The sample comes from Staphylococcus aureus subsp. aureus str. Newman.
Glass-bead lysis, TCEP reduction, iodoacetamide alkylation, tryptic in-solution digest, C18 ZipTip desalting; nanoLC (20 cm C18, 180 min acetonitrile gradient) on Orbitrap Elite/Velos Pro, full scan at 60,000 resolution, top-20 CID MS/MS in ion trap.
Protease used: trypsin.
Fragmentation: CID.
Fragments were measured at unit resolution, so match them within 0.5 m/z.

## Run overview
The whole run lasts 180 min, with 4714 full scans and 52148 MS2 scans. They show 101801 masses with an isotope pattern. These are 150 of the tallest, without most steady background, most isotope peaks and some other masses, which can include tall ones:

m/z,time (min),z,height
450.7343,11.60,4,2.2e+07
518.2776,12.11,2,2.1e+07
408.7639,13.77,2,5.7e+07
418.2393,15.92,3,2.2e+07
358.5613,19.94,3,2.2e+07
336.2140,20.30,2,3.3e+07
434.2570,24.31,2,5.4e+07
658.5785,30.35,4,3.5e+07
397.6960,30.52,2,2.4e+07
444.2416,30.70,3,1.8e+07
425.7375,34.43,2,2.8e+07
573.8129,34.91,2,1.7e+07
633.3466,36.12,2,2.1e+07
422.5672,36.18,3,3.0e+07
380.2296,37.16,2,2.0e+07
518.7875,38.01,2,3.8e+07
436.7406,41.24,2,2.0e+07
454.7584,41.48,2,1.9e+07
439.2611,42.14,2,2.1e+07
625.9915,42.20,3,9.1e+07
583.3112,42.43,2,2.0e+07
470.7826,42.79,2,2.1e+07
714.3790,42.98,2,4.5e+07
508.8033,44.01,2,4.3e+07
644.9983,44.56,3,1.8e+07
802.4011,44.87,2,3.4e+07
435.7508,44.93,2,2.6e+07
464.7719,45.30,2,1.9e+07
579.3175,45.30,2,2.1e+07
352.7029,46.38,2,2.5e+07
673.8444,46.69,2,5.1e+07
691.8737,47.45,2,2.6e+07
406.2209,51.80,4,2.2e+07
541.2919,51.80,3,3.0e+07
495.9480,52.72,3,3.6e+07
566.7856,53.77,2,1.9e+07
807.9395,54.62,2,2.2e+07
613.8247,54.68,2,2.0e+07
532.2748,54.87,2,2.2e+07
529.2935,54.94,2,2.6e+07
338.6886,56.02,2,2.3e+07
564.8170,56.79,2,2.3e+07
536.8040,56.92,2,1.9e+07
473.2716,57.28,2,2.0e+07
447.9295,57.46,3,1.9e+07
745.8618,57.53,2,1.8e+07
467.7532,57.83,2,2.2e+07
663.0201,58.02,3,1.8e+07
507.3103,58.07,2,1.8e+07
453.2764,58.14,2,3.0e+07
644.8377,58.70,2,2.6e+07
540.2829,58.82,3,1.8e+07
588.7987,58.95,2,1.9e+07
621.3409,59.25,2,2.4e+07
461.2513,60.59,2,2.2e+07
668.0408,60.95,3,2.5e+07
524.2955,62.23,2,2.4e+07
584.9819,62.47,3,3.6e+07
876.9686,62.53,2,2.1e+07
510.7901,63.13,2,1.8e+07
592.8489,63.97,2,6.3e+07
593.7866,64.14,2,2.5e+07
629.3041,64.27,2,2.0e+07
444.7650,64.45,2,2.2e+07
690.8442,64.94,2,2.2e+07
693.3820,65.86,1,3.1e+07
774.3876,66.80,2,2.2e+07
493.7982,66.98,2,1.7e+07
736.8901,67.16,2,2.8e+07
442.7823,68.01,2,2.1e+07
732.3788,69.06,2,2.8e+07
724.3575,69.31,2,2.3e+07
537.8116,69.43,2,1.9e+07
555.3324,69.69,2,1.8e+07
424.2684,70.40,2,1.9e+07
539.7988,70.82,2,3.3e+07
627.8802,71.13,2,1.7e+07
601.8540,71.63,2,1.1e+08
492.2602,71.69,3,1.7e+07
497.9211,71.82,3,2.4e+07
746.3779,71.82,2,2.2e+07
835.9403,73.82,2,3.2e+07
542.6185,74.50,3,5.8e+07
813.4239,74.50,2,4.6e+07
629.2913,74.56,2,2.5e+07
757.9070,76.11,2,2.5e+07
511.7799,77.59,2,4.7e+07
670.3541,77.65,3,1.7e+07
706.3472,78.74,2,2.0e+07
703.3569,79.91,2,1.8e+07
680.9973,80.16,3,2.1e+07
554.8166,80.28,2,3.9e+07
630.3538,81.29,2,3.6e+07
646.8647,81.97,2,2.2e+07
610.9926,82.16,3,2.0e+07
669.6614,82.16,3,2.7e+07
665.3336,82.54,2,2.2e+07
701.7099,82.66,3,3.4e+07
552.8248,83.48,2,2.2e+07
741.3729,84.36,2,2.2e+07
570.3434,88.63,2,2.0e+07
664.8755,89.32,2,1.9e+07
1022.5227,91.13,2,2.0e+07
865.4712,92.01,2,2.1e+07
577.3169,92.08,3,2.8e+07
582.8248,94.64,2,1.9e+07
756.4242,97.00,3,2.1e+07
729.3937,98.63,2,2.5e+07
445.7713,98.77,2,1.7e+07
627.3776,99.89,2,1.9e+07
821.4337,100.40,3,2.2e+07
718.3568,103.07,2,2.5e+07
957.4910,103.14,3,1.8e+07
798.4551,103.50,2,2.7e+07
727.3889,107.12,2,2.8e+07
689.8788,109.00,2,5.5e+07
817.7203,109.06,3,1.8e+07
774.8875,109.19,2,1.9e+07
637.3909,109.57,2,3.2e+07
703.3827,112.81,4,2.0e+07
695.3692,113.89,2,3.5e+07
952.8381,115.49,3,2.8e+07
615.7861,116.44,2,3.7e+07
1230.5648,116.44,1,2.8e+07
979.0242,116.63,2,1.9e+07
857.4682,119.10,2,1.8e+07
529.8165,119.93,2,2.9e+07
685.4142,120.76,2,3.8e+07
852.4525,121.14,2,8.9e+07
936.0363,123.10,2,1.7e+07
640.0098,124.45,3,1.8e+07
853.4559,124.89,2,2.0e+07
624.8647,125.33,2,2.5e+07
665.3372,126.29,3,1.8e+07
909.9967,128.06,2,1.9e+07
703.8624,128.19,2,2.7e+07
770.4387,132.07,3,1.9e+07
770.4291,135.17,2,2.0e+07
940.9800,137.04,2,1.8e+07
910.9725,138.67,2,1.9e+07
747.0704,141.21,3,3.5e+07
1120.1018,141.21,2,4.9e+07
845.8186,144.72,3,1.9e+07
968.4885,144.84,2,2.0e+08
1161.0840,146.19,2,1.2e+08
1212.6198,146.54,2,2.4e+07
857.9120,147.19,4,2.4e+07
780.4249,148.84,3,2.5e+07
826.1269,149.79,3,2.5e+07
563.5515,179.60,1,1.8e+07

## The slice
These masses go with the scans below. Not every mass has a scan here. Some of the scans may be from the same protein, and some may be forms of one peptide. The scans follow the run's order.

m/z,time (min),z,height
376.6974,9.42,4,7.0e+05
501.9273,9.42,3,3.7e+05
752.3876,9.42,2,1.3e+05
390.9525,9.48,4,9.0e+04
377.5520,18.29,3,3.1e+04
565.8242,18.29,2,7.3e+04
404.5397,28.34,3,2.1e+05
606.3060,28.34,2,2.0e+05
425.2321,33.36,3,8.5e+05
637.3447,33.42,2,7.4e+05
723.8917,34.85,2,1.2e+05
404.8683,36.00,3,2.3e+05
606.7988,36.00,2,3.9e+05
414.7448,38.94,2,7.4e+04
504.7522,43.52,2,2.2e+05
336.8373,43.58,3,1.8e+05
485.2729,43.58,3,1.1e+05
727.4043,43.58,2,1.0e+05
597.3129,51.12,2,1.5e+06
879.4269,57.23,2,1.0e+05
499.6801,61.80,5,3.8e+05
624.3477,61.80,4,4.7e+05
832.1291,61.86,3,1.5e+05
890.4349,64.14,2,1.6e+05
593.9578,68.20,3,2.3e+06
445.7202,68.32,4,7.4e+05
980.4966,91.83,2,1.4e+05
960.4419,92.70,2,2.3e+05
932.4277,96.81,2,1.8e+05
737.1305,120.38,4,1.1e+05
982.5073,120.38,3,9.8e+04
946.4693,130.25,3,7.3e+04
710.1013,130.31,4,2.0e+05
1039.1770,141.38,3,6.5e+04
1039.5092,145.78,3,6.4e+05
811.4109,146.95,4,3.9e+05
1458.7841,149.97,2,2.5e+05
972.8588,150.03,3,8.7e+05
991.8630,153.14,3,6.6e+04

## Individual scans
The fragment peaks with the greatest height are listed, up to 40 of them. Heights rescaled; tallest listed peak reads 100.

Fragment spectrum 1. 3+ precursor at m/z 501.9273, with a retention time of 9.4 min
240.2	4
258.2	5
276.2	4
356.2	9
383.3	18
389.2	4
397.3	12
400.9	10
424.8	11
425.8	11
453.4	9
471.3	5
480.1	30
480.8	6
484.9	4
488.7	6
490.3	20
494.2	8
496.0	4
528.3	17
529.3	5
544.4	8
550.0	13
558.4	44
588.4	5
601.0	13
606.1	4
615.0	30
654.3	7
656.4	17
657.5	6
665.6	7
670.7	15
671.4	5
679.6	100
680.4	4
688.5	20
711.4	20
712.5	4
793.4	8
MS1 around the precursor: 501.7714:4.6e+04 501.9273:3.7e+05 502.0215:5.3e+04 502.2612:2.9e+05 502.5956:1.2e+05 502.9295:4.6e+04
Interpretation: LREEQHGHQIEK
Assignment confidence: confident
From: Ketol-acid reductoisomerase (NADP(+)) (ilvC, A6QIQ2)
Annotated peaks: 258.2 is y2-18 | 276.2 is y2 | 356.2 is y6(2+) | 389.2 is y3 | 397.3 is b6(2+) | 424.8 is y7(2+) | 453.4 is b11(3+) | 488.7 is y8(2+) | 528.3 is b4 | 529.3 is b4 13C | 544.4 is y9-18(2+) | 558.4 is b9(2+) | 615.0 is b10(2+) | 654.3 is y5 | 656.4 is b5 | 657.5 is b5 13C | 679.6 is b11(2+) | 711.4 is y6 | 712.5 is y6 13C | 793.4 is b6

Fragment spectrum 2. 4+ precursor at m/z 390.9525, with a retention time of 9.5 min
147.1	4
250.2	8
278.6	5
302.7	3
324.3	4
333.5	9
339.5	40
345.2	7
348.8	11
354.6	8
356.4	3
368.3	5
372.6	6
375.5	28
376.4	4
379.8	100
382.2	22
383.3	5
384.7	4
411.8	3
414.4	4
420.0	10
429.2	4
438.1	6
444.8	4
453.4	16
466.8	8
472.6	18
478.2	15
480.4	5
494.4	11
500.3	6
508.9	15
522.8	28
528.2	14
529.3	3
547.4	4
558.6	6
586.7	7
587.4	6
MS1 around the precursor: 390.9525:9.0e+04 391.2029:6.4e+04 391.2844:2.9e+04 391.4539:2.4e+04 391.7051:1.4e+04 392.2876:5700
Interpretation: LREEQHGH(cam)QIEK
Assignment confidence: tentative
Could also be: LREEQH(cam)GHQIEK - doubtful; LREEQHGHQIE(cam)K - doubtful
From: Ketol-acid reductoisomerase (NADP(+)) (ilvC, A6QIQ2), if the peptide is right
Annotated peaks under the best match: 147.1 is y1 | 339.5 is y8-18(3+) | 382.2 is b3-17 | 383.3 is b3-17 13C | 384.7 is y6(2+) | 453.4 is y7(2+) | 472.6 is b11(3+) | 522.8 is b8(2+) | 528.2 is b4 | 529.3 is b4 13C

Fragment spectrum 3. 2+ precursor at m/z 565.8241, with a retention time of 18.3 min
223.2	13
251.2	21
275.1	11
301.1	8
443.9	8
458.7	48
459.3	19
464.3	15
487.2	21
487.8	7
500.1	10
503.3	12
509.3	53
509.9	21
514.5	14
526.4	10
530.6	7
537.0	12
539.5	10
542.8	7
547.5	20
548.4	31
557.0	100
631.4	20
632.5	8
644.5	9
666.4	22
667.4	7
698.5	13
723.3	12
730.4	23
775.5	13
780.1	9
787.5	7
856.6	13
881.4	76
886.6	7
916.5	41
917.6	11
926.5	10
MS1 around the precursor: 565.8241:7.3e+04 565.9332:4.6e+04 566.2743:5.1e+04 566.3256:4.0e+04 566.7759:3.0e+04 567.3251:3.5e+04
Interpretation: LTGEVKVEGAK
Assignment confidence: confident
From: UDP-N-acetylglucosamine 1-carboxyvinyltransferase 1 (murA1, Q931H5)
Annotated peaks: 275.1 is y3 | 458.7 is y9(2+) | 503.3 is y5 | 509.3 is y10(2+) | 557.0 is precursor-18(2+) | 631.4 is y6 | 632.5 is y6 13C | 730.4 is y7 | 856.6 is b8 | 916.5 is y9 | 917.6 is y9 13C

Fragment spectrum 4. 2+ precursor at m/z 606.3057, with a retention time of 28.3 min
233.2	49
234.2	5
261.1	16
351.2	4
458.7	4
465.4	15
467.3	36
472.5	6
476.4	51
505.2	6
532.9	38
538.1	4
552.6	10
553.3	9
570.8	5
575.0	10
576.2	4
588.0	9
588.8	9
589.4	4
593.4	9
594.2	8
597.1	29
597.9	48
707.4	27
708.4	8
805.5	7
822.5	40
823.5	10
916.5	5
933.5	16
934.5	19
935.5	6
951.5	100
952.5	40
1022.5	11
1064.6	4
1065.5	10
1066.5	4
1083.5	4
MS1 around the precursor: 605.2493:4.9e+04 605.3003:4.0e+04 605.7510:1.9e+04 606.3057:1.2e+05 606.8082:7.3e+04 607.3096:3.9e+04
Interpretation: FIEDNKNGFK
Assignment confidence: confident
From: Ketol-acid reductoisomerase (NADP(+)) (ilvC, A6QIQ2)
Annotated peaks: 233.2 is a2 | 261.1 is b2 | 351.2 is y3 | 465.4 is y4 | 467.3 is y8-18(2+) | 476.4 is y8(2+) | 505.2 is b4 | 532.9 is y9(2+) | 593.4 is y5 | 597.1 is precursor-18(2+) | 707.4 is y6 | 708.4 is y6 13C | 805.5 is y7-17 | 822.5 is y7 | 823.5 is y7 13C | 933.5 is y8-18 | 934.5 is y8-17 | 935.5 is y8-17 13C | 951.5 is y8 | 952.5 is y8 13C | 1064.6 is y9 | 1065.5 is b9 | 1066.5 is b9 13C

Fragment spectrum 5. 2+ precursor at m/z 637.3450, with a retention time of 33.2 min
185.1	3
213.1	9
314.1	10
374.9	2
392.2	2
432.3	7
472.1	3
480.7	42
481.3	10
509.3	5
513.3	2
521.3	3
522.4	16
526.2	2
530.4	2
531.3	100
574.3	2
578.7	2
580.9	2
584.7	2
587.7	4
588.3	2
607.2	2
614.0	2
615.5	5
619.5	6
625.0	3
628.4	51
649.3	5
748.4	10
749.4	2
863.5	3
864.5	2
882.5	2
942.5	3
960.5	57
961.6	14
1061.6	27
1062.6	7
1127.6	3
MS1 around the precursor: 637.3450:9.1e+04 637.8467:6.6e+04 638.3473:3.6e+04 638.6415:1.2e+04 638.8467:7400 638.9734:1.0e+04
Interpretation: VITPDVKENMK
Assignment confidence: confident
From: Ketol-acid reductoisomerase (NADP(+)) (ilvC, A6QIQ2)
Annotated peaks: 185.1 is a2 | 213.1 is b2 | 314.1 is b3 | 374.9 is y6(2+) | 392.2 is y3 | 432.3 is y7(2+) | 480.7 is y8(2+) | 509.3 is b5-17 | 521.3 is y4 | 522.4 is y9-18(2+) | 531.3 is y9(2+) | 587.7 is y10(2+) | 628.4 is precursor-18(2+) | 649.3 is y5 | 748.4 is y6 | 749.4 is y6 13C | 863.5 is y7 | 882.5 is b8 | 942.5 is y8-18 | 960.5 is y8 | 961.6 is y8 13C | 1061.6 is y9 | 1062.6 is y9 13C | 1127.6 is b10

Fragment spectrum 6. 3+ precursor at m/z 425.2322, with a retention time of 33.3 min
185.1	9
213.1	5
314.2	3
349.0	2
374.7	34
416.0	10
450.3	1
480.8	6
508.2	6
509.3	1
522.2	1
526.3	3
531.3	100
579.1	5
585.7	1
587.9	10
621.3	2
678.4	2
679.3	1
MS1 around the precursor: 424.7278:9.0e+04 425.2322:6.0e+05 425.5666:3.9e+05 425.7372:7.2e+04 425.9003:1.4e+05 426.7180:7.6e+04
The same neutral mass as scan 5, in a different charge state and at about the same time. Recurring here: scan 5's b2, b3, y6(2+), y8(2+), y9(2+) and y10(2+).
Interpretation: VITPDVKENMK
Assignment confidence: fairly confident
From: Ketol-acid reductoisomerase (NADP(+)) (ilvC, A6QIQ2)
Annotated peaks: 185.1 is a2 | 213.1 is b2 | 314.2 is b3 | 374.7 is y6(2+) | 480.8 is y8(2+) | 508.2 is b5-18 | 509.3 is b5-18 13C | 526.3 is b5 | 531.3 is y9(2+) | 587.9 is y10(2+)

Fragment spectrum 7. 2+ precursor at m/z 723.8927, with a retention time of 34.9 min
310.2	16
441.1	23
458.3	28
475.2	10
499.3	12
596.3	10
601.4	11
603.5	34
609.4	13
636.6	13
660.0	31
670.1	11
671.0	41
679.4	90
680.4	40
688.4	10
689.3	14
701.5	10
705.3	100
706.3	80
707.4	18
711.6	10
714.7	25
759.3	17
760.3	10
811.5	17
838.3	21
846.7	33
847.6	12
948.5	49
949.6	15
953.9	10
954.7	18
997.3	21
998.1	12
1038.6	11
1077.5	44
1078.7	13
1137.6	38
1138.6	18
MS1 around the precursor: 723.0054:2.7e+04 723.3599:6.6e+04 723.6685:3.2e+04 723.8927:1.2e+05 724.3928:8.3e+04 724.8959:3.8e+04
Interpretation: GAIKEHMASLVYK
Assignment confidence: confident
From: UDP-N-acetylglucosamine 1-carboxyvinyltransferase 1 (murA1, Q931H5)
Annotated peaks: 310.2 is y2 | 499.3 is b5 | 603.5 is y10(2+) | 609.4 is y5 | 660.0 is y11(2+) | 680.4 is y6 | 811.5 is y7 | 948.5 is y8 | 949.6 is y8 13C | 1038.6 is b10 | 1077.5 is y9 | 1078.7 is y9 13C | 1137.6 is b11 | 1138.6 is b11 13C

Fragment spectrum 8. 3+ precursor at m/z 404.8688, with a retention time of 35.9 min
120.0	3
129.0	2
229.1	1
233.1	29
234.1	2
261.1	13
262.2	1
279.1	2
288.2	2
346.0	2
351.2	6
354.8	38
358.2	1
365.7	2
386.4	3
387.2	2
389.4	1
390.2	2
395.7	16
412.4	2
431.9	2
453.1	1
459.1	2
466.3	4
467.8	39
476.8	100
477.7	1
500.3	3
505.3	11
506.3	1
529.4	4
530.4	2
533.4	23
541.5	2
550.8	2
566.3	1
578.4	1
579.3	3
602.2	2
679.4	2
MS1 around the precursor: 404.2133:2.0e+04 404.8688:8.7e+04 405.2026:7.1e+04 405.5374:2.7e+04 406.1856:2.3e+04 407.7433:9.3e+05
Relative to scan 4, the neutral mass is about 0.99 Da heavier. Shared peaks include scan 4's b2, b4, y3, y8(2+) and y9(2+).
Interpretation: FIEDNKN(deam)GFK
Assignment confidence: fairly confident
From: Ketol-acid reductoisomerase (NADP(+)) (ilvC, A6QIQ2)
Annotated peaks: 129.0 is y1-18 | 233.1 is a2 | 261.1 is b2 | 351.2 is y3 | 354.8 is y6(2+) | 390.2 is b3 | 431.9 is b7(2+) | 466.3 is y4 | 467.8 is y8-18(2+) | 476.8 is y8(2+) | 505.3 is b4 | 506.3 is b4 13C | 533.4 is y9(2+) | 602.2 is b5-17

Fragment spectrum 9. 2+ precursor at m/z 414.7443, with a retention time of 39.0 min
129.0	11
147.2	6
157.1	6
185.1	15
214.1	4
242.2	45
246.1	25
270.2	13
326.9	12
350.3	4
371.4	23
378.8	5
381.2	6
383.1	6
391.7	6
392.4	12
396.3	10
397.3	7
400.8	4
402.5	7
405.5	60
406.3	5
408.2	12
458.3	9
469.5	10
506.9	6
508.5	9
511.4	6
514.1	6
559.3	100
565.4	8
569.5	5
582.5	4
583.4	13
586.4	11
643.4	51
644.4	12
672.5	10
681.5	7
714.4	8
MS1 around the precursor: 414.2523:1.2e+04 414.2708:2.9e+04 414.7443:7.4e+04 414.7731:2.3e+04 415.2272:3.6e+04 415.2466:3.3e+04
Interpretation: (cam)-VITPDVK
Assignment confidence: fairly confident
From: Ketol-acid reductoisomerase (NADP(+)) (ilvC, A6QIQ2)
Annotated peaks: 129.0 is a1 or y1-18 | 147.2 is y1 | 157.1 is b1 | 242.2 is a2 | 246.1 is y2 | 270.2 is b2 | 371.4 is b3 | 405.5 is precursor-18(2+) | 458.3 is y4 | 559.3 is y5 | 565.4 is b5-18 | 583.4 is b5 | 672.5 is y6

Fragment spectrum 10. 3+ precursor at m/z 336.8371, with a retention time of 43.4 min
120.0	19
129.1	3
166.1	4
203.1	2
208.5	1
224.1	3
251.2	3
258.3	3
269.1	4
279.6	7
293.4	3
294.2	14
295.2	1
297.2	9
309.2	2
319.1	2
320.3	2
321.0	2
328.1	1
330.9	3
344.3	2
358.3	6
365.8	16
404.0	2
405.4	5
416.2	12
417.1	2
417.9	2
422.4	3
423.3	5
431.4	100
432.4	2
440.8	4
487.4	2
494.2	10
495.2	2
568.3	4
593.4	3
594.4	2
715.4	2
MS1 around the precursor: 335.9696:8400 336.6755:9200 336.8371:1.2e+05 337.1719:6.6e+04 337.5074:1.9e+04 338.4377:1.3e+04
Interpretation: FMHVAEFK
Assignment confidence: confident
From: UDP-N-acetylglucosamine 1-carboxyvinyltransferase 1 (murA1, Q931H5)
Annotated peaks: 120.0 is imm(F) | 251.2 is a2 | 258.3 is b4(2+) | 294.2 is y2 | 297.2 is y5(2+) | 358.3 is b6(2+) | 365.8 is y6(2+) | 416.2 is b3 | 417.1 is b3 13C | 423.3 is y3 | 431.4 is y7(2+) | 494.2 is y4 | 495.2 is y4 13C | 568.3 is b5-18 | 593.4 is y5 | 715.4 is b6

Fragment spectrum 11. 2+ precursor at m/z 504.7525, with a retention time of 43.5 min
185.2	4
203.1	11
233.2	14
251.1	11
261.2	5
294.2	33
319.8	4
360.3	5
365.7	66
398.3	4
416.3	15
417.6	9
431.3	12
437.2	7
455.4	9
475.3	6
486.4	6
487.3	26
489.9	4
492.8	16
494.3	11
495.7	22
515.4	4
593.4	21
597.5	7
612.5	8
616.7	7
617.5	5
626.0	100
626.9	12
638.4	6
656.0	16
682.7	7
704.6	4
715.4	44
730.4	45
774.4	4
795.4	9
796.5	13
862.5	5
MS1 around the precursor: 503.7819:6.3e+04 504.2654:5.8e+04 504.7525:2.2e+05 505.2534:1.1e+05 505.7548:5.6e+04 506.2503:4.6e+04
Same neutral mass as scan 10, in a different charge state and at about the same time. Shared peaks include that scan's b3, b6, y2, y4, y5, y6(2+) and y7(2+).
Interpretation: FMHVAEFK
Assignment confidence: confident
From: UDP-N-acetylglucosamine 1-carboxyvinyltransferase 1 (murA1, Q931H5)
Annotated peaks: 251.1 is a2 | 261.2 is b2-18 | 294.2 is y2 | 365.7 is y6(2+) | 398.3 is b3-18 | 416.3 is b3 | 431.3 is y7(2+) | 487.3 is a4 | 494.3 is y4 | 495.7 is precursor-18(2+) | 515.4 is b4 | 593.4 is y5 | 715.4 is b6 | 730.4 is y6 | 862.5 is b7

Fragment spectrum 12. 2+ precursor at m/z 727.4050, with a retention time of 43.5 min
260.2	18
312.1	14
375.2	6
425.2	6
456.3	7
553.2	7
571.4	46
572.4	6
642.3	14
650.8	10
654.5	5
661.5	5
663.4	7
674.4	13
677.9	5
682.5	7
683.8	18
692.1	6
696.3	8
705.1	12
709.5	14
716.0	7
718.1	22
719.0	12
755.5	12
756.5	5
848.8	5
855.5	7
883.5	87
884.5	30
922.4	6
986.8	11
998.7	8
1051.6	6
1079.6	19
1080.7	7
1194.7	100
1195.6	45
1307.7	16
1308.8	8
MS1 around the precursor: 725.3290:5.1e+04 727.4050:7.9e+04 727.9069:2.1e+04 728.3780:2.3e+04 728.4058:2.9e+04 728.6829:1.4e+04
Interpretation: VRAEGELQPVDIK
Assignment confidence: confident
From: UDP-N-acetylglucosamine 1-carboxyvinyltransferase 1 (murA1, Q931H5)
Annotated peaks: 260.2 is y2 | 375.2 is y3 | 456.3 is b4 | 571.4 is y5 | 572.4 is y5 13C | 642.3 is b6 | 654.5 is b12(2+) | 677.9 is y12(2+) | 682.5 is y6-17 | 755.5 is b7 | 756.5 is b7 13C | 855.5 is a8 | 883.5 is b8 | 884.5 is b8 13C | 998.7 is y9 | 1051.6 is a10 | 1079.6 is b10 | 1080.7 is b10 13C | 1194.7 is b11 | 1195.6 is b11 13C | 1307.7 is b12 | 1308.8 is b12 13C

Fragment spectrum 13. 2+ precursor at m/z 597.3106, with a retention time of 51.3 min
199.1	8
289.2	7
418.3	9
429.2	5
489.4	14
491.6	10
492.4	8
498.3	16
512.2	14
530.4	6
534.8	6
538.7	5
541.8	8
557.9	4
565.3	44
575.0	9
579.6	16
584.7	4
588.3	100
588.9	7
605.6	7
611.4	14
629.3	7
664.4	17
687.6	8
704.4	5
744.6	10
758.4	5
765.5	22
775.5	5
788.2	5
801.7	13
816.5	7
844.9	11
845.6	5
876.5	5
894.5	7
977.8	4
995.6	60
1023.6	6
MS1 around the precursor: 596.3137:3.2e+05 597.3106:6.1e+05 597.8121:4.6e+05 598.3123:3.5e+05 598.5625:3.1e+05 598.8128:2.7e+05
Interpretation: VVTETVFENR
Assignment confidence: confident
From: UDP-N-acetylglucosamine 1-carboxyvinyltransferase 1 (murA1, Q931H5)
Annotated peaks: 199.1 is b2 | 289.2 is y2 | 418.3 is y3 | 429.2 is b4 | 489.4 is y8-18(2+) | 498.3 is y8(2+) | 512.2 is b5-18 | 530.4 is b5 | 565.3 is y4 | 588.3 is precursor-18(2+) | 611.4 is b6-18 | 629.3 is b6 | 664.4 is y5 | 765.5 is y6 | 876.5 is y7-18 | 894.5 is y7 | 995.6 is y8

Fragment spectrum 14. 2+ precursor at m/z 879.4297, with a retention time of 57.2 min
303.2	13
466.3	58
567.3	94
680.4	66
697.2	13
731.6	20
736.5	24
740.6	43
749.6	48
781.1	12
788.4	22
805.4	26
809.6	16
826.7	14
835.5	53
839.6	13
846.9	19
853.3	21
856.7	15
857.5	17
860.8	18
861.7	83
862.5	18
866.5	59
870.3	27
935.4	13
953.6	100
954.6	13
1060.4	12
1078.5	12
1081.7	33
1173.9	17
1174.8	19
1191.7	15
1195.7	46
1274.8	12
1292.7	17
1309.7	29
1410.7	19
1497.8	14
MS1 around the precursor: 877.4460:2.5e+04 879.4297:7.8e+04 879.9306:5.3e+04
Interpretation: LFSTNNQSGELTYQR
Assignment confidence: confident
From: Regulatory protein YycH domain-containing protein (NWMN_0019, A0A0H3KD70)
Annotated peaks: 303.2 is y2 | 466.3 is y3 | 567.3 is y4 | 680.4 is y5 | 740.6 is y13-18(2+) | 749.6 is y13(2+) | 788.4 is b7-17 | 805.4 is b7 | 809.6 is y6 | 866.5 is y7 | 870.3 is precursor-18(2+) | 953.6 is y8 | 954.6 is y8 13C | 1078.5 is b10 | 1081.7 is y9 | 1191.7 is b11 | 1195.7 is y10 | 1292.7 is b12 | 1309.7 is y11 | 1410.7 is y12 | 1497.8 is y13

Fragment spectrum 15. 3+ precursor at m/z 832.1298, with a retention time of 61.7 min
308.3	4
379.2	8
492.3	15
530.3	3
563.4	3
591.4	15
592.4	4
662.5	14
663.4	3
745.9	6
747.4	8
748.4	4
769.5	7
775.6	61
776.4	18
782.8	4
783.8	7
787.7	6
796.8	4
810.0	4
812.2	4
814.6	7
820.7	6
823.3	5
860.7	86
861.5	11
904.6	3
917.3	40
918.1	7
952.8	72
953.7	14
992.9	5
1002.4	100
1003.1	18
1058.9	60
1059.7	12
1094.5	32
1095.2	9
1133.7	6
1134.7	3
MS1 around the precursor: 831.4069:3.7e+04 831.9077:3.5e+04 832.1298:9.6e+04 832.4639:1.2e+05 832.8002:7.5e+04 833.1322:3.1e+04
Interpretation: LGHAIVALPGGC(cam)AIGSRPIEQHIK
Assignment confidence: fairly confident
From: UDP-N-acetylglucosamine 1-carboxyvinyltransferase 1 (murA1, Q931H5)
Annotated peaks: 308.3 is b3 | 492.3 is b5 | 563.4 is a6 | 591.4 is b6 | 592.4 is b6 13C | 662.5 is b7 | 663.4 is b7 13C | 775.6 is b8 or y22(3+) | 812.2 is y15(2+) | 860.7 is y16(2+) | 917.3 is y17(2+) | 952.8 is y18(2+) | 1002.4 is y19(2+) | 1058.9 is y20(2+) | 1094.5 is y21(2+)

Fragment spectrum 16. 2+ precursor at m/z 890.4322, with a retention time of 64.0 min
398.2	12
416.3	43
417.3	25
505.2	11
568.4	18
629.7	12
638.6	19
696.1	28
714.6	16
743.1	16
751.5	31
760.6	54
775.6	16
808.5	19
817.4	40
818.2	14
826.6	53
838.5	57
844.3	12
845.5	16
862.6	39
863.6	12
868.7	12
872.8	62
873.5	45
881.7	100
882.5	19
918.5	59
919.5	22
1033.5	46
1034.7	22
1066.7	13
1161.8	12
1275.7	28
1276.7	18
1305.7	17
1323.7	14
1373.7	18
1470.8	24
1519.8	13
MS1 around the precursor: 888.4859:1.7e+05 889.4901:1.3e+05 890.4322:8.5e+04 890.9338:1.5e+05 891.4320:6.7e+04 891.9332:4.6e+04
Against scan 8, the neutral mass is about 567.27 Da heavier. Recurring here: scan 8's b4. Shifted by that mass, divided by the ion's charge: that scan's y3 to 918.5 (y7 here), y4 to 1033.5 (y8 here), y6(2+) to 638.6 (y10(2+) here), y8(2+) to 760.6 (y12(2+) here).
Interpretation: FIEDNKN(deam)GFKEFYK
Assignment confidence: confident
From: Ketol-acid reductoisomerase (NADP(+)) (ilvC, A6QIQ2)
Annotated peaks: 505.2 is b4 | 568.4 is y4-18 | 638.6 is y10(2+) | 696.1 is y11(2+) | 714.6 is y5 | 751.5 is y12-18(2+) | 760.6 is y12(2+) | 817.4 is y13(2+) or b13(2+) | 845.5 is b7-17 | 862.6 is b7 | 863.6 is b7 13C | 881.7 is precursor-18(2+) | 918.5 is y7 | 919.5 is b8 | 1033.5 is y8 | 1034.7 is y8 13C | 1066.7 is b9 | 1161.8 is y9 | 1275.7 is y10 | 1276.7 is y10 13C | 1305.7 is b11-18 | 1323.7 is b11 | 1373.7 is y11-17 | 1470.8 is b12 | 1519.8 is y12

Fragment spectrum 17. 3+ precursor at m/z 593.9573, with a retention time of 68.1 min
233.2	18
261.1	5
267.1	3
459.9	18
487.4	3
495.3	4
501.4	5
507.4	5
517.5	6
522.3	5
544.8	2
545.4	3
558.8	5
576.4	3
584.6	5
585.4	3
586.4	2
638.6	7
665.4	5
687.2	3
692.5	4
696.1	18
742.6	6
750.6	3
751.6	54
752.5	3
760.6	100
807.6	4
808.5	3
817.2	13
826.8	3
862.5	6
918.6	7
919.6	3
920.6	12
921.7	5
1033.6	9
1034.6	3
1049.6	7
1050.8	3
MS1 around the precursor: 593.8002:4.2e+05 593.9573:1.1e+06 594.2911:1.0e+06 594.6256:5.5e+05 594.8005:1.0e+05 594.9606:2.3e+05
The same neutral mass as scan 16, at another charge, but 4 min later. Recurring here: that scan's b7, y7, y8, y10(2+), y11(2+) and y12(2+).
Interpretation: FIEDNKN(deam)GFKEFYK
Assignment confidence: confident
From: Ketol-acid reductoisomerase (NADP(+)) (ilvC, A6QIQ2)
Annotated peaks: 233.2 is a2 | 261.1 is b2 | 459.9 is y7(2+) | 517.5 is y8(2+) | 638.6 is y10(2+) | 696.1 is y11(2+) | 751.6 is y12-18(2+) | 760.6 is y12(2+) | 817.2 is y13(2+) | 862.5 is b7 | 918.6 is y7 | 1033.6 is y8 | 1034.6 is y8 13C

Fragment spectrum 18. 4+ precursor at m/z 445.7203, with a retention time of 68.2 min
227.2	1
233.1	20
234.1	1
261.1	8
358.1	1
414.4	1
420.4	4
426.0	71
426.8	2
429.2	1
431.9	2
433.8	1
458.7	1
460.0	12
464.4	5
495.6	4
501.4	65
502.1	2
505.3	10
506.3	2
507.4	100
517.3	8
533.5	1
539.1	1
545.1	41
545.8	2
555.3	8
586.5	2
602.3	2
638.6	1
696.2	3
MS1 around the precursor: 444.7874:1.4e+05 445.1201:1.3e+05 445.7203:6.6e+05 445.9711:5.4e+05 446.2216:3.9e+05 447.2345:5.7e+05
The same neutral mass as scan 17, at another charge and at about the same time. Recurring here: scan 17's b2, y7(2+), y8(2+) and y11(2+).
Interpretation: FIEDNKN(deam)GFKEFYK
Assignment confidence: fairly confident
Could also be: FIEDN(deam)KNGFKEFYK - doubtful
From: Ketol-acid reductoisomerase (NADP(+)) (ilvC, A6QIQ2)
Annotated peaks under the best match: 233.1 is a2 | 261.1 is b2 | 426.0 is y10(3+) | 460.0 is y7(2+) | 464.4 is y11(3+) | 505.3 is b4 | 506.3 is b4 13C | 507.4 is y12(3+) | 517.3 is y8(2+) | 545.1 is y13(3+) | 696.2 is y11(2+)

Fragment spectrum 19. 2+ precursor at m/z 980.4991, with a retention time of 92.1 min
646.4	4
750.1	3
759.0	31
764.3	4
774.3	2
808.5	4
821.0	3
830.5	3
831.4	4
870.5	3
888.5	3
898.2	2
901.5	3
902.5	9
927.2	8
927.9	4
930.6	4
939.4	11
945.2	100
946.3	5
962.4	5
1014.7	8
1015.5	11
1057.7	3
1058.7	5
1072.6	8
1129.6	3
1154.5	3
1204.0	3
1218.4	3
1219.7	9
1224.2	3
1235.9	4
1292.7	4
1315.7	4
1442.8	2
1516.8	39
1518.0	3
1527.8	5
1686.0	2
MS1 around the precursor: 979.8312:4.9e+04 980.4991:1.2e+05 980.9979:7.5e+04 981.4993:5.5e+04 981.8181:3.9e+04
Interpretation: EGSAVPSLFGIQQGASGQAR
Assignment confidence: fairly confident
From: Ketol-acid reductoisomerase (NADP(+)) (ilvC, A6QIQ2)
Annotated peaks: 646.4 is y7 | 759.0 is y15(2+) | 774.3 is y8 | 808.5 is y16(2+) | 870.5 is b9-18 | 888.5 is b9 | 902.5 is y9 | 1015.5 is y10 | 1058.7 is b11 | 1072.6 is y11 | 1219.7 is y12 | 1315.7 is y13-17 | 1442.8 is b15 | 1516.8 is y15 | 1518.0 is y15 13C

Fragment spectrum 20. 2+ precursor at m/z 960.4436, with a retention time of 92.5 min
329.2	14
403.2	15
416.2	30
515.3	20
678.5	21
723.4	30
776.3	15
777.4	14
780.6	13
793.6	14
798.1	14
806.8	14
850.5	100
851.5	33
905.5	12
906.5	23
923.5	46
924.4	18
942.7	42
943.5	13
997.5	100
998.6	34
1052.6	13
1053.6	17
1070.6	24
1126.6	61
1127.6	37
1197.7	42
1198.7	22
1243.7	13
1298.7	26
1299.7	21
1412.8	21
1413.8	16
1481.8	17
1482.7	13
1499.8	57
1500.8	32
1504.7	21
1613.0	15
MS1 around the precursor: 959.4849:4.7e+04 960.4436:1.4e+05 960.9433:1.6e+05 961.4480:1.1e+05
Interpretation: (cam)-YSISNTAEFGDYVSGPR
Assignment confidence: tentative
From: Ketol-acid reductoisomerase (NADP(+)) (ilvC, A6QIQ2), if the peptide is right
Annotated peaks: 329.2 is y3 | 403.2 is b3-18 | 416.2 is y4 | 515.3 is y5 | 678.5 is y6 | 723.4 is b6 | 776.3 is b7-18 or y7-17 | 793.6 is y7 | 798.1 is y15-18(2+) | 806.8 is y15(2+) | 850.5 is y8 | 851.5 is y8 13C | 905.5 is b8-18 | 906.5 is b8-17 | 923.5 is b8 | 924.4 is b8 13C | 997.5 is y9 | 998.6 is y9 13C | 1052.6 is b9-18 | 1053.6 is b9-17 | 1070.6 is b9 | 1126.6 is y10 | 1197.7 is y11 | 1198.7 is y11 13C | 1298.7 is y12 | 1299.7 is y12 13C | 1412.8 is y13 | 1413.8 is y13 13C | 1481.8 is y14-18 | 1499.8 is y14 | 1500.8 is y14 13C | 1504.7 is b13 | 1613.0 is y15

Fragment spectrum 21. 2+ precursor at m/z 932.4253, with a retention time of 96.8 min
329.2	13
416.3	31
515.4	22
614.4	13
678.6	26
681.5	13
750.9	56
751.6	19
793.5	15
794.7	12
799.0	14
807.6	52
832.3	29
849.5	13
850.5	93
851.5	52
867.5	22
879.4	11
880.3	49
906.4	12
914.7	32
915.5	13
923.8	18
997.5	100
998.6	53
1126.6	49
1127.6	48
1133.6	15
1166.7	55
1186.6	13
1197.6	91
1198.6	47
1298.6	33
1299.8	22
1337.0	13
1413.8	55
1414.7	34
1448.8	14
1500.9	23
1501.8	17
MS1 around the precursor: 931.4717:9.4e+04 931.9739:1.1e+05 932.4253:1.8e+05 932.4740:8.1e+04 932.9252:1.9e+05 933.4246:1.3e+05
Interpretation: YSISN(deam)TAEFGDYVSGPR
Assignment confidence: fairly confident
From: Ketol-acid reductoisomerase (NADP(+)) (ilvC, A6QIQ2)
Annotated peaks: 329.2 is y3 | 416.3 is y4 | 515.4 is y5 | 678.6 is y6 | 750.9 is y14(2+) | 793.5 is y7 | 807.6 is y15(2+) | 849.5 is b8-18 | 850.5 is y8 | 851.5 is y8 13C | 867.5 is b8 | 923.8 is precursor-18(2+) | 997.5 is y9 | 998.6 is y9 13C | 1126.6 is y10 | 1186.6 is b11 | 1197.6 is y11 | 1198.6 is y11 13C | 1298.6 is y12 | 1299.8 is y12 13C | 1413.8 is y13 | 1414.7 is y13 13C | 1448.8 is b13 | 1500.9 is y14 | 1501.8 is y14 13C

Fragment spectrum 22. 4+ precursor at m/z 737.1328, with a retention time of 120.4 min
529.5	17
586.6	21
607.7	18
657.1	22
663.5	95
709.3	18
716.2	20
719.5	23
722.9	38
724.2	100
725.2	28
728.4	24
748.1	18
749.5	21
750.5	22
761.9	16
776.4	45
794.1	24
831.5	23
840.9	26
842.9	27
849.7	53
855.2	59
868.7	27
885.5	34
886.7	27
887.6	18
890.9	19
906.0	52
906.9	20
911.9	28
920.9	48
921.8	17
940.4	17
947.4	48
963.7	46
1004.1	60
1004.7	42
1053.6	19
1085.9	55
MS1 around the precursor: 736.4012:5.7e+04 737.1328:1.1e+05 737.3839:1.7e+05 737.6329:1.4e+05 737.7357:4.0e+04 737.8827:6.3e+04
Interpretation: GKTLIENAAKEPEIVDLANYINEMGGR
Assignment confidence: fairly confident
From: UDP-N-acetylglucosamine 1-carboxyvinyltransferase 1 (murA1, Q931H5)
Annotated peaks: 663.5 is y6 | 724.2 is b20(3+) | 748.1 is b14(2+) | 761.9 is b21(3+) | 776.4 is y7 | 842.9 is b23(3+) | 849.7 is y23(3+) | 855.2 is b16(2+) | 911.9 is b17(2+) | 920.9 is y25(3+) | 947.4 is b18(2+) | 963.7 is y26(3+) | 1004.1 is b19(2+) | 1053.6 is y9 | 1085.9 is b20(2+)

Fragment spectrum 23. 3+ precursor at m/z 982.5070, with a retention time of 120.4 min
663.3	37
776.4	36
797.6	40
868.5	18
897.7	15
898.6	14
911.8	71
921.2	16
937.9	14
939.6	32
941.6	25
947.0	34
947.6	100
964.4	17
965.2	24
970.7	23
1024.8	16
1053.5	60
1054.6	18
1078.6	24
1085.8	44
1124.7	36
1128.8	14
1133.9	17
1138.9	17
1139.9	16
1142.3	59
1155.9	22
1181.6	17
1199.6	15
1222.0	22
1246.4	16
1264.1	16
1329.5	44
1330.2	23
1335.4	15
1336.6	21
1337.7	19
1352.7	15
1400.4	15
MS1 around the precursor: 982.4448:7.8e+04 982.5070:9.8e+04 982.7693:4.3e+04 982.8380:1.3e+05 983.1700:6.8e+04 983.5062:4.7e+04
Same neutral mass as scan 22, at another charge and at about the same time. Recurring here: that scan's b17(2+), b18(2+), b20(2+), y6, y7, y9 and y25(3+).
Interpretation: GKTLIENAAKEPEIVDLANYINEMGGR
Assignment confidence: fairly confident
From: UDP-N-acetylglucosamine 1-carboxyvinyltransferase 1 (murA1, Q931H5)
Annotated peaks: 663.3 is y6 | 776.4 is y7 | 797.6 is b15(2+) | 911.8 is b17(2+) | 921.2 is y25(3+) | 939.6 is y8 | 947.0 is b18(2+) | 1024.8 is y18(2+) | 1053.5 is y9 | 1054.6 is y9 13C | 1085.8 is b20(2+) | 1124.7 is y10 | 1142.3 is b21(2+) | 1199.6 is b22(2+) | 1264.1 is b23(2+) | 1329.5 is b24(2+) | 1330.2 is y24(2+) | 1352.7 is y12

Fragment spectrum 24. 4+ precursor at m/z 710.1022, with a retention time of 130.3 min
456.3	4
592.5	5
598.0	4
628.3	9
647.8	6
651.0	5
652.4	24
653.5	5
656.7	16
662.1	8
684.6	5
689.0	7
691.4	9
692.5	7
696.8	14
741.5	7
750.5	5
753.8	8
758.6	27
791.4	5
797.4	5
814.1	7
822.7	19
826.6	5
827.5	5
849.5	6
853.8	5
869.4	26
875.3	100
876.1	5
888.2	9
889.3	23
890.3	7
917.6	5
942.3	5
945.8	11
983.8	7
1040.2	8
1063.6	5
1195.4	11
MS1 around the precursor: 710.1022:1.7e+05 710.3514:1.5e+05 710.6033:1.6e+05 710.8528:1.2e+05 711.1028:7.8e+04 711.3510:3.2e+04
Interpretation: TLPHPGFPTDMQSQMMALLLTAN(deam)GHK
Assignment confidence: leaning
From: UDP-N-acetylglucosamine 1-carboxyvinyltransferase 1 (murA1, Q931H5), if the peptide is right
Annotated peaks: 456.3 is y4 | 598.0 is b11(2+) | 628.3 is y6 | 651.0 is y12(2+) | 662.1 is b12(2+) | 741.5 is y7 | 750.5 is b7 | 758.6 is y14(2+) | 822.7 is y15(2+) | 875.3 is y24(3+) | 888.2 is y16(2+) | 945.8 is y17(2+) | 1063.6 is b10 | 1195.4 is y22(2+)

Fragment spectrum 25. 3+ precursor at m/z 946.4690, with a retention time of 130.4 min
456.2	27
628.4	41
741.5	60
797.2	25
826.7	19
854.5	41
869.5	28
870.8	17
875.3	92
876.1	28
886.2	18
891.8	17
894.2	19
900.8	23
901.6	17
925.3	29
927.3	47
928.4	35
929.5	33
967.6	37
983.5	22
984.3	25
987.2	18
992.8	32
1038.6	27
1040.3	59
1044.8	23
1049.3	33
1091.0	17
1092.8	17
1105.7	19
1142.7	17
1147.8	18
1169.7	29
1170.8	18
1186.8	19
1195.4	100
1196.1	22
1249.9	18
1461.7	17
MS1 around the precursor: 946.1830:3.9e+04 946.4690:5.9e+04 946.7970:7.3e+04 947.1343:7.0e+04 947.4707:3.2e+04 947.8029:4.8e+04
Interpretation: TLPHPGFPTDMQSQMMALLLTAN(deam)GHK
Assignment confidence: leaning
From: UDP-N-acetylglucosamine 1-carboxyvinyltransferase 1 (murA1, Q931H5), if the peptide is right
Annotated peaks: 456.2 is y4 | 628.4 is y6 | 741.5 is y7 | 797.2 is y22(3+) | 854.5 is y8 | 875.3 is y24(3+) | 900.8 is b16(2+) | 967.6 is y9 | 983.5 is b18-18(2+) | 987.2 is y18-18(2+) | 992.8 is b18(2+) | 1038.6 is y10 | 1040.3 is b19-18(2+) | 1044.8 is y19(2+) | 1049.3 is b19(2+) | 1105.7 is b20(2+) | 1169.7 is y11 | 1170.8 is y11 13C | 1195.4 is y22(2+)

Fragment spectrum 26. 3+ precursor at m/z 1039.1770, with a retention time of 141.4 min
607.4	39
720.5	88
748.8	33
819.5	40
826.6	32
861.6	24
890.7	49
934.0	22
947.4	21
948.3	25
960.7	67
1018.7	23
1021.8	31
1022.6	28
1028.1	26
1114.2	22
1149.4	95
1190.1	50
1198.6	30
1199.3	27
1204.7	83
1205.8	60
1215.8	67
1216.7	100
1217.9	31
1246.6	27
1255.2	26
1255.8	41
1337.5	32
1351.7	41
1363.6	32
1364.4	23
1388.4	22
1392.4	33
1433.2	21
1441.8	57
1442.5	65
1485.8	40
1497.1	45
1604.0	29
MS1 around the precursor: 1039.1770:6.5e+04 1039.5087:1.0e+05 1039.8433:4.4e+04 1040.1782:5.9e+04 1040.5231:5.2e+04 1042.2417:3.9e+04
Interpretation: AGVIETTFKEETETDLFGEQAVLC(cam)GGVSK
Assignment confidence: confident
From: Ketol-acid reductoisomerase (NADP(+)) (ilvC, A6QIQ2)
Annotated peaks: 607.4 is y6 | 720.5 is y7 | 819.5 is y8 or b8 | 826.6 is b15(2+) | 890.7 is y9 | 1018.7 is y10 | 1149.4 is y21(2+) or b21(2+) | 1198.6 is b22(2+) | 1204.7 is y12 | 1246.6 is b23-18(2+) or b23-17(2+) | 1255.2 is b23(2+) | 1351.7 is y13 | 1363.6 is b25(2+) | 1388.4 is y25(2+) | 1392.4 is b26(2+) | 1441.8 is b27(2+)

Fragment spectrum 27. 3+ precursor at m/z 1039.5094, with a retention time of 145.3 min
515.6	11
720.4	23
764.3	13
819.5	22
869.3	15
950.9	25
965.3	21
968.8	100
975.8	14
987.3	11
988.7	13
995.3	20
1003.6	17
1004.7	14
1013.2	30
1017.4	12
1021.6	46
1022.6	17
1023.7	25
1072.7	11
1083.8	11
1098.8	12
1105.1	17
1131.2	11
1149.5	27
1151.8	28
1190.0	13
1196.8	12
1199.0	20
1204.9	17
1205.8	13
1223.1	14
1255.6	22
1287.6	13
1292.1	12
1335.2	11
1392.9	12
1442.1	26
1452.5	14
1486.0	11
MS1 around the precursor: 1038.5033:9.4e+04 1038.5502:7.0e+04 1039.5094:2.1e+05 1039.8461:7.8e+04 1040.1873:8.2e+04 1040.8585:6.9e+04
Interpretation: AGVIETTFKEETETDLFGEQAVLC(cam)GGVSK picked at isotope +1
Assignment confidence: tentative
Could also be: AGVIETTFKEETETDLFGEQ(deam)AVLC(cam)GGVSK - doubtful
From: Ketol-acid reductoisomerase (NADP(+)) (ilvC, A6QIQ2), if the peptide is right
Annotated peaks under the best match: 720.4 is y7 | 819.5 is y8 or b8 | 1199.0 is b22(2+) | 1223.1 is y22(2+) | 1255.6 is b23(2+) | 1335.2 is b24(2+) | 1442.1 is b27(2+)

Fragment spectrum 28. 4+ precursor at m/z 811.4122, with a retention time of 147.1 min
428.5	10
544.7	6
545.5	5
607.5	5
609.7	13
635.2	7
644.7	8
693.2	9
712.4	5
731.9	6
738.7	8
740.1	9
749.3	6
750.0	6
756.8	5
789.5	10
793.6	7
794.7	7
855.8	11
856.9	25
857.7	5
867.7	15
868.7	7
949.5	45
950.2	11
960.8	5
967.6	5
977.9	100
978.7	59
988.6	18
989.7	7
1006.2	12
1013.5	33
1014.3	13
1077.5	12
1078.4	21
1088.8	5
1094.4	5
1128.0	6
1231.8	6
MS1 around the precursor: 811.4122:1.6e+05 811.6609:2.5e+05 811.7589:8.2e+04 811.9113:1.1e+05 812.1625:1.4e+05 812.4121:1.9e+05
Interpretation: LIQSGFETLVEAGYQPELAYFEVLHEMK picked at isotope +1
Assignment confidence: leaning
Could also be: LIQSGFETLVEAGYQ(deam)PELAYFEVLHEMK - doubtful
From: Ketol-acid reductoisomerase (NADP(+)) (ilvC, A6QIQ2)
Annotated peaks under the best match: 789.5 is y20(3+) | 867.7 is y14(2+) or b16(2+) | 949.5 is y15(2+) | 977.9 is y16(2+) | 988.6 is b18(2+) | 1006.2 is y26(3+) | 1013.5 is y17(2+) | 1077.5 is y18(2+) | 1088.8 is b10

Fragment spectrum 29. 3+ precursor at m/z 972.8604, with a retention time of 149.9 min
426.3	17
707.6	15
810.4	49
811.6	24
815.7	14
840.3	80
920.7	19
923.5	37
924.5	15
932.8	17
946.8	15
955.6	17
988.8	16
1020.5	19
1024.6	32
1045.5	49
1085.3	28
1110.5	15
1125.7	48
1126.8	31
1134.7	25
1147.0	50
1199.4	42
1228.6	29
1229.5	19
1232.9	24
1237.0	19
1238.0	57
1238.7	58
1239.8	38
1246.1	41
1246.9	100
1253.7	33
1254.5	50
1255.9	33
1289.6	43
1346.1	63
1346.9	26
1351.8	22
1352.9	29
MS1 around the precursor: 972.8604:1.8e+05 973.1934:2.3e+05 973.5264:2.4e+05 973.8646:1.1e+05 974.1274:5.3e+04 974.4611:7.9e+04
Interpretation: LVNVPALSDVETINNVLTTLNADVTYK
Assignment confidence: fairly confident
From: UDP-N-acetylglucosamine 1-carboxyvinyltransferase 1 (murA1, Q931H5)
Annotated peaks: 426.3 is b4 | 707.6 is b7 | 810.4 is y7 | 811.6 is y7 13C | 840.3 is y15(2+) or b16(2+) | 923.5 is y8 | 924.5 is y8 13C | 988.8 is b19-18(2+) | 1024.6 is y9 | 1125.7 is y10 | 1126.8 is y10 13C | 1147.0 is b22(2+) | 1238.7 is y11 or b12 | 1246.1 is y23(2+) | 1253.7 is b24(2+) | 1351.8 is b13 | 1352.9 is y25(2+)

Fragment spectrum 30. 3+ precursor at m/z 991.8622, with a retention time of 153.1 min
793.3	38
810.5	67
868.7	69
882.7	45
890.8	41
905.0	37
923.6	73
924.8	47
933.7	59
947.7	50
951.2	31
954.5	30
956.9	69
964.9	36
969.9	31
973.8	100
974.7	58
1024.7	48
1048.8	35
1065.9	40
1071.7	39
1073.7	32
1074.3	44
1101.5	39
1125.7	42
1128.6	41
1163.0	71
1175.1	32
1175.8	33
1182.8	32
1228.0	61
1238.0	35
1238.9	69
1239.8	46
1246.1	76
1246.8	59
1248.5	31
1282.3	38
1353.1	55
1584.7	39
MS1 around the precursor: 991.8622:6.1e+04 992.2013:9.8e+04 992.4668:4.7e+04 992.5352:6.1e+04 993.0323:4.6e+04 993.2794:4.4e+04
Interpretation: not identified

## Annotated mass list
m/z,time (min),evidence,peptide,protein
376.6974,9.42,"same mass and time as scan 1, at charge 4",LREEQHGHQIEK,ilvC
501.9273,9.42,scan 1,LREEQHGHQIEK,ilvC
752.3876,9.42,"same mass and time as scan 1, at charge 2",LREEQHGHQIEK,ilvC
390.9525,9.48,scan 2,LREEQHGH(cam)QIEK (only a guess),"ilvC, if the peptide is right"
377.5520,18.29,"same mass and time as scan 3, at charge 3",LTGEVKVEGAK,murA1
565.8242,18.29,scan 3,LTGEVKVEGAK,murA1
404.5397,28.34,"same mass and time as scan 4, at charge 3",FIEDNKNGFK,ilvC
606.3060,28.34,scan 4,FIEDNKNGFK,ilvC
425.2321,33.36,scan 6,VITPDVKENMK,ilvC
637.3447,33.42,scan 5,VITPDVKENMK,ilvC
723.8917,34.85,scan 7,GAIKEHMASLVYK,murA1
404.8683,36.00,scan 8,FIEDNKN(deam)GFK,ilvC
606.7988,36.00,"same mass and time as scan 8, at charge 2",FIEDNKN(deam)GFK,ilvC
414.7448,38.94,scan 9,(cam)-VITPDVK,ilvC
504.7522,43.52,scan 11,FMHVAEFK,murA1
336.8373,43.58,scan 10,FMHVAEFK,murA1
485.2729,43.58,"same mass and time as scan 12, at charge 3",VRAEGELQPVDIK,murA1
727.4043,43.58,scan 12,VRAEGELQPVDIK,murA1
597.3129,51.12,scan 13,VVTETVFENR,murA1
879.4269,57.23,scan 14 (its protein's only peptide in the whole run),LFSTNNQSGELTYQR,Regulatory protein YycH domain-containing protein (A0A0H3KD70) (rests on one peptide)
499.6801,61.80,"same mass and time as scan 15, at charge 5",LGHAIVALPGGC(cam)AIGSRPIEQHIK,murA1
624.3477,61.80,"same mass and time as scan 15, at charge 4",LGHAIVALPGGC(cam)AIGSRPIEQHIK,murA1
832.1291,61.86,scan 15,LGHAIVALPGGC(cam)AIGSRPIEQHIK,murA1
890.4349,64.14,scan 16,FIEDNKN(deam)GFKEFYK,ilvC
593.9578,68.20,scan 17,FIEDNKN(deam)GFKEFYK,ilvC
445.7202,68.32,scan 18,FIEDNKN(deam)GFKEFYK (site uncertain),ilvC
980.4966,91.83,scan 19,EGSAVPSLFGIQQGASGQAR,ilvC
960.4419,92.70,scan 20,(cam)-YSISNTAEFGDYVSGPR (uncertain),"ilvC, if the peptide is right"
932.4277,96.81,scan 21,YSISN(deam)TAEFGDYVSGPR,ilvC
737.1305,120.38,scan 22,GKTLIENAAKEPEIVDLANYINEMGGR,murA1
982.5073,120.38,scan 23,GKTLIENAAKEPEIVDLANYINEMGGR,murA1
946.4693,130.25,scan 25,TLPHPGFPTDMQSQMMALLLTAN(deam)GHK (uncertain),"murA1, if the peptide is right"
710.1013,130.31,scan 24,TLPHPGFPTDMQSQMMALLLTAN(deam)GHK (uncertain),"murA1, if the peptide is right"
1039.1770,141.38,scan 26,AGVIETTFKEETETDLFGEQAVLC(cam)GGVSK,ilvC
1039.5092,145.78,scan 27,AGVIETTFKEETETDLFGEQAVLC(cam)GGVSK picked at isotope +1 (only a guess),"ilvC, if the peptide is right"
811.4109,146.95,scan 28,LIQSGFETLVEAGYQPELAYFEVLHEMK picked at isotope +1 (uncertain),ilvC
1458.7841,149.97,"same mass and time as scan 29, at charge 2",LVNVPALSDVETINNVLTTLNADVTYK,murA1
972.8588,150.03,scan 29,LVNVPALSDVETINNVLTTLNADVTYK,murA1
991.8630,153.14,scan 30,unlabelled,-

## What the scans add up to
- Scans 1, 4, 5, 6, 8, 9, 16, 17, 18, 19, 21, 26 and 28: 9 peptides of Ketol-acid reductoisomerase (NADP(+)) (ilvC, A6QIQ2). These scans cover residues 142-161, 176-232, 248-275 and 290-315 of its 334 residues. Scans 2, 20 and 27 may belong here too.
- Scans 3, 7, 10, 11, 12, 13, 15, 22, 23 and 29: 8 peptides of UDP-N-acetylglucosamine 1-carboxyvinyltransferase 1 (murA1, Q931H5). These scans cover residues 12-22, 42-68, 108-131, 182-208, 257-269, 286-298 and 325-342 of its 421 residues. Scans 24 and 25 may belong here too.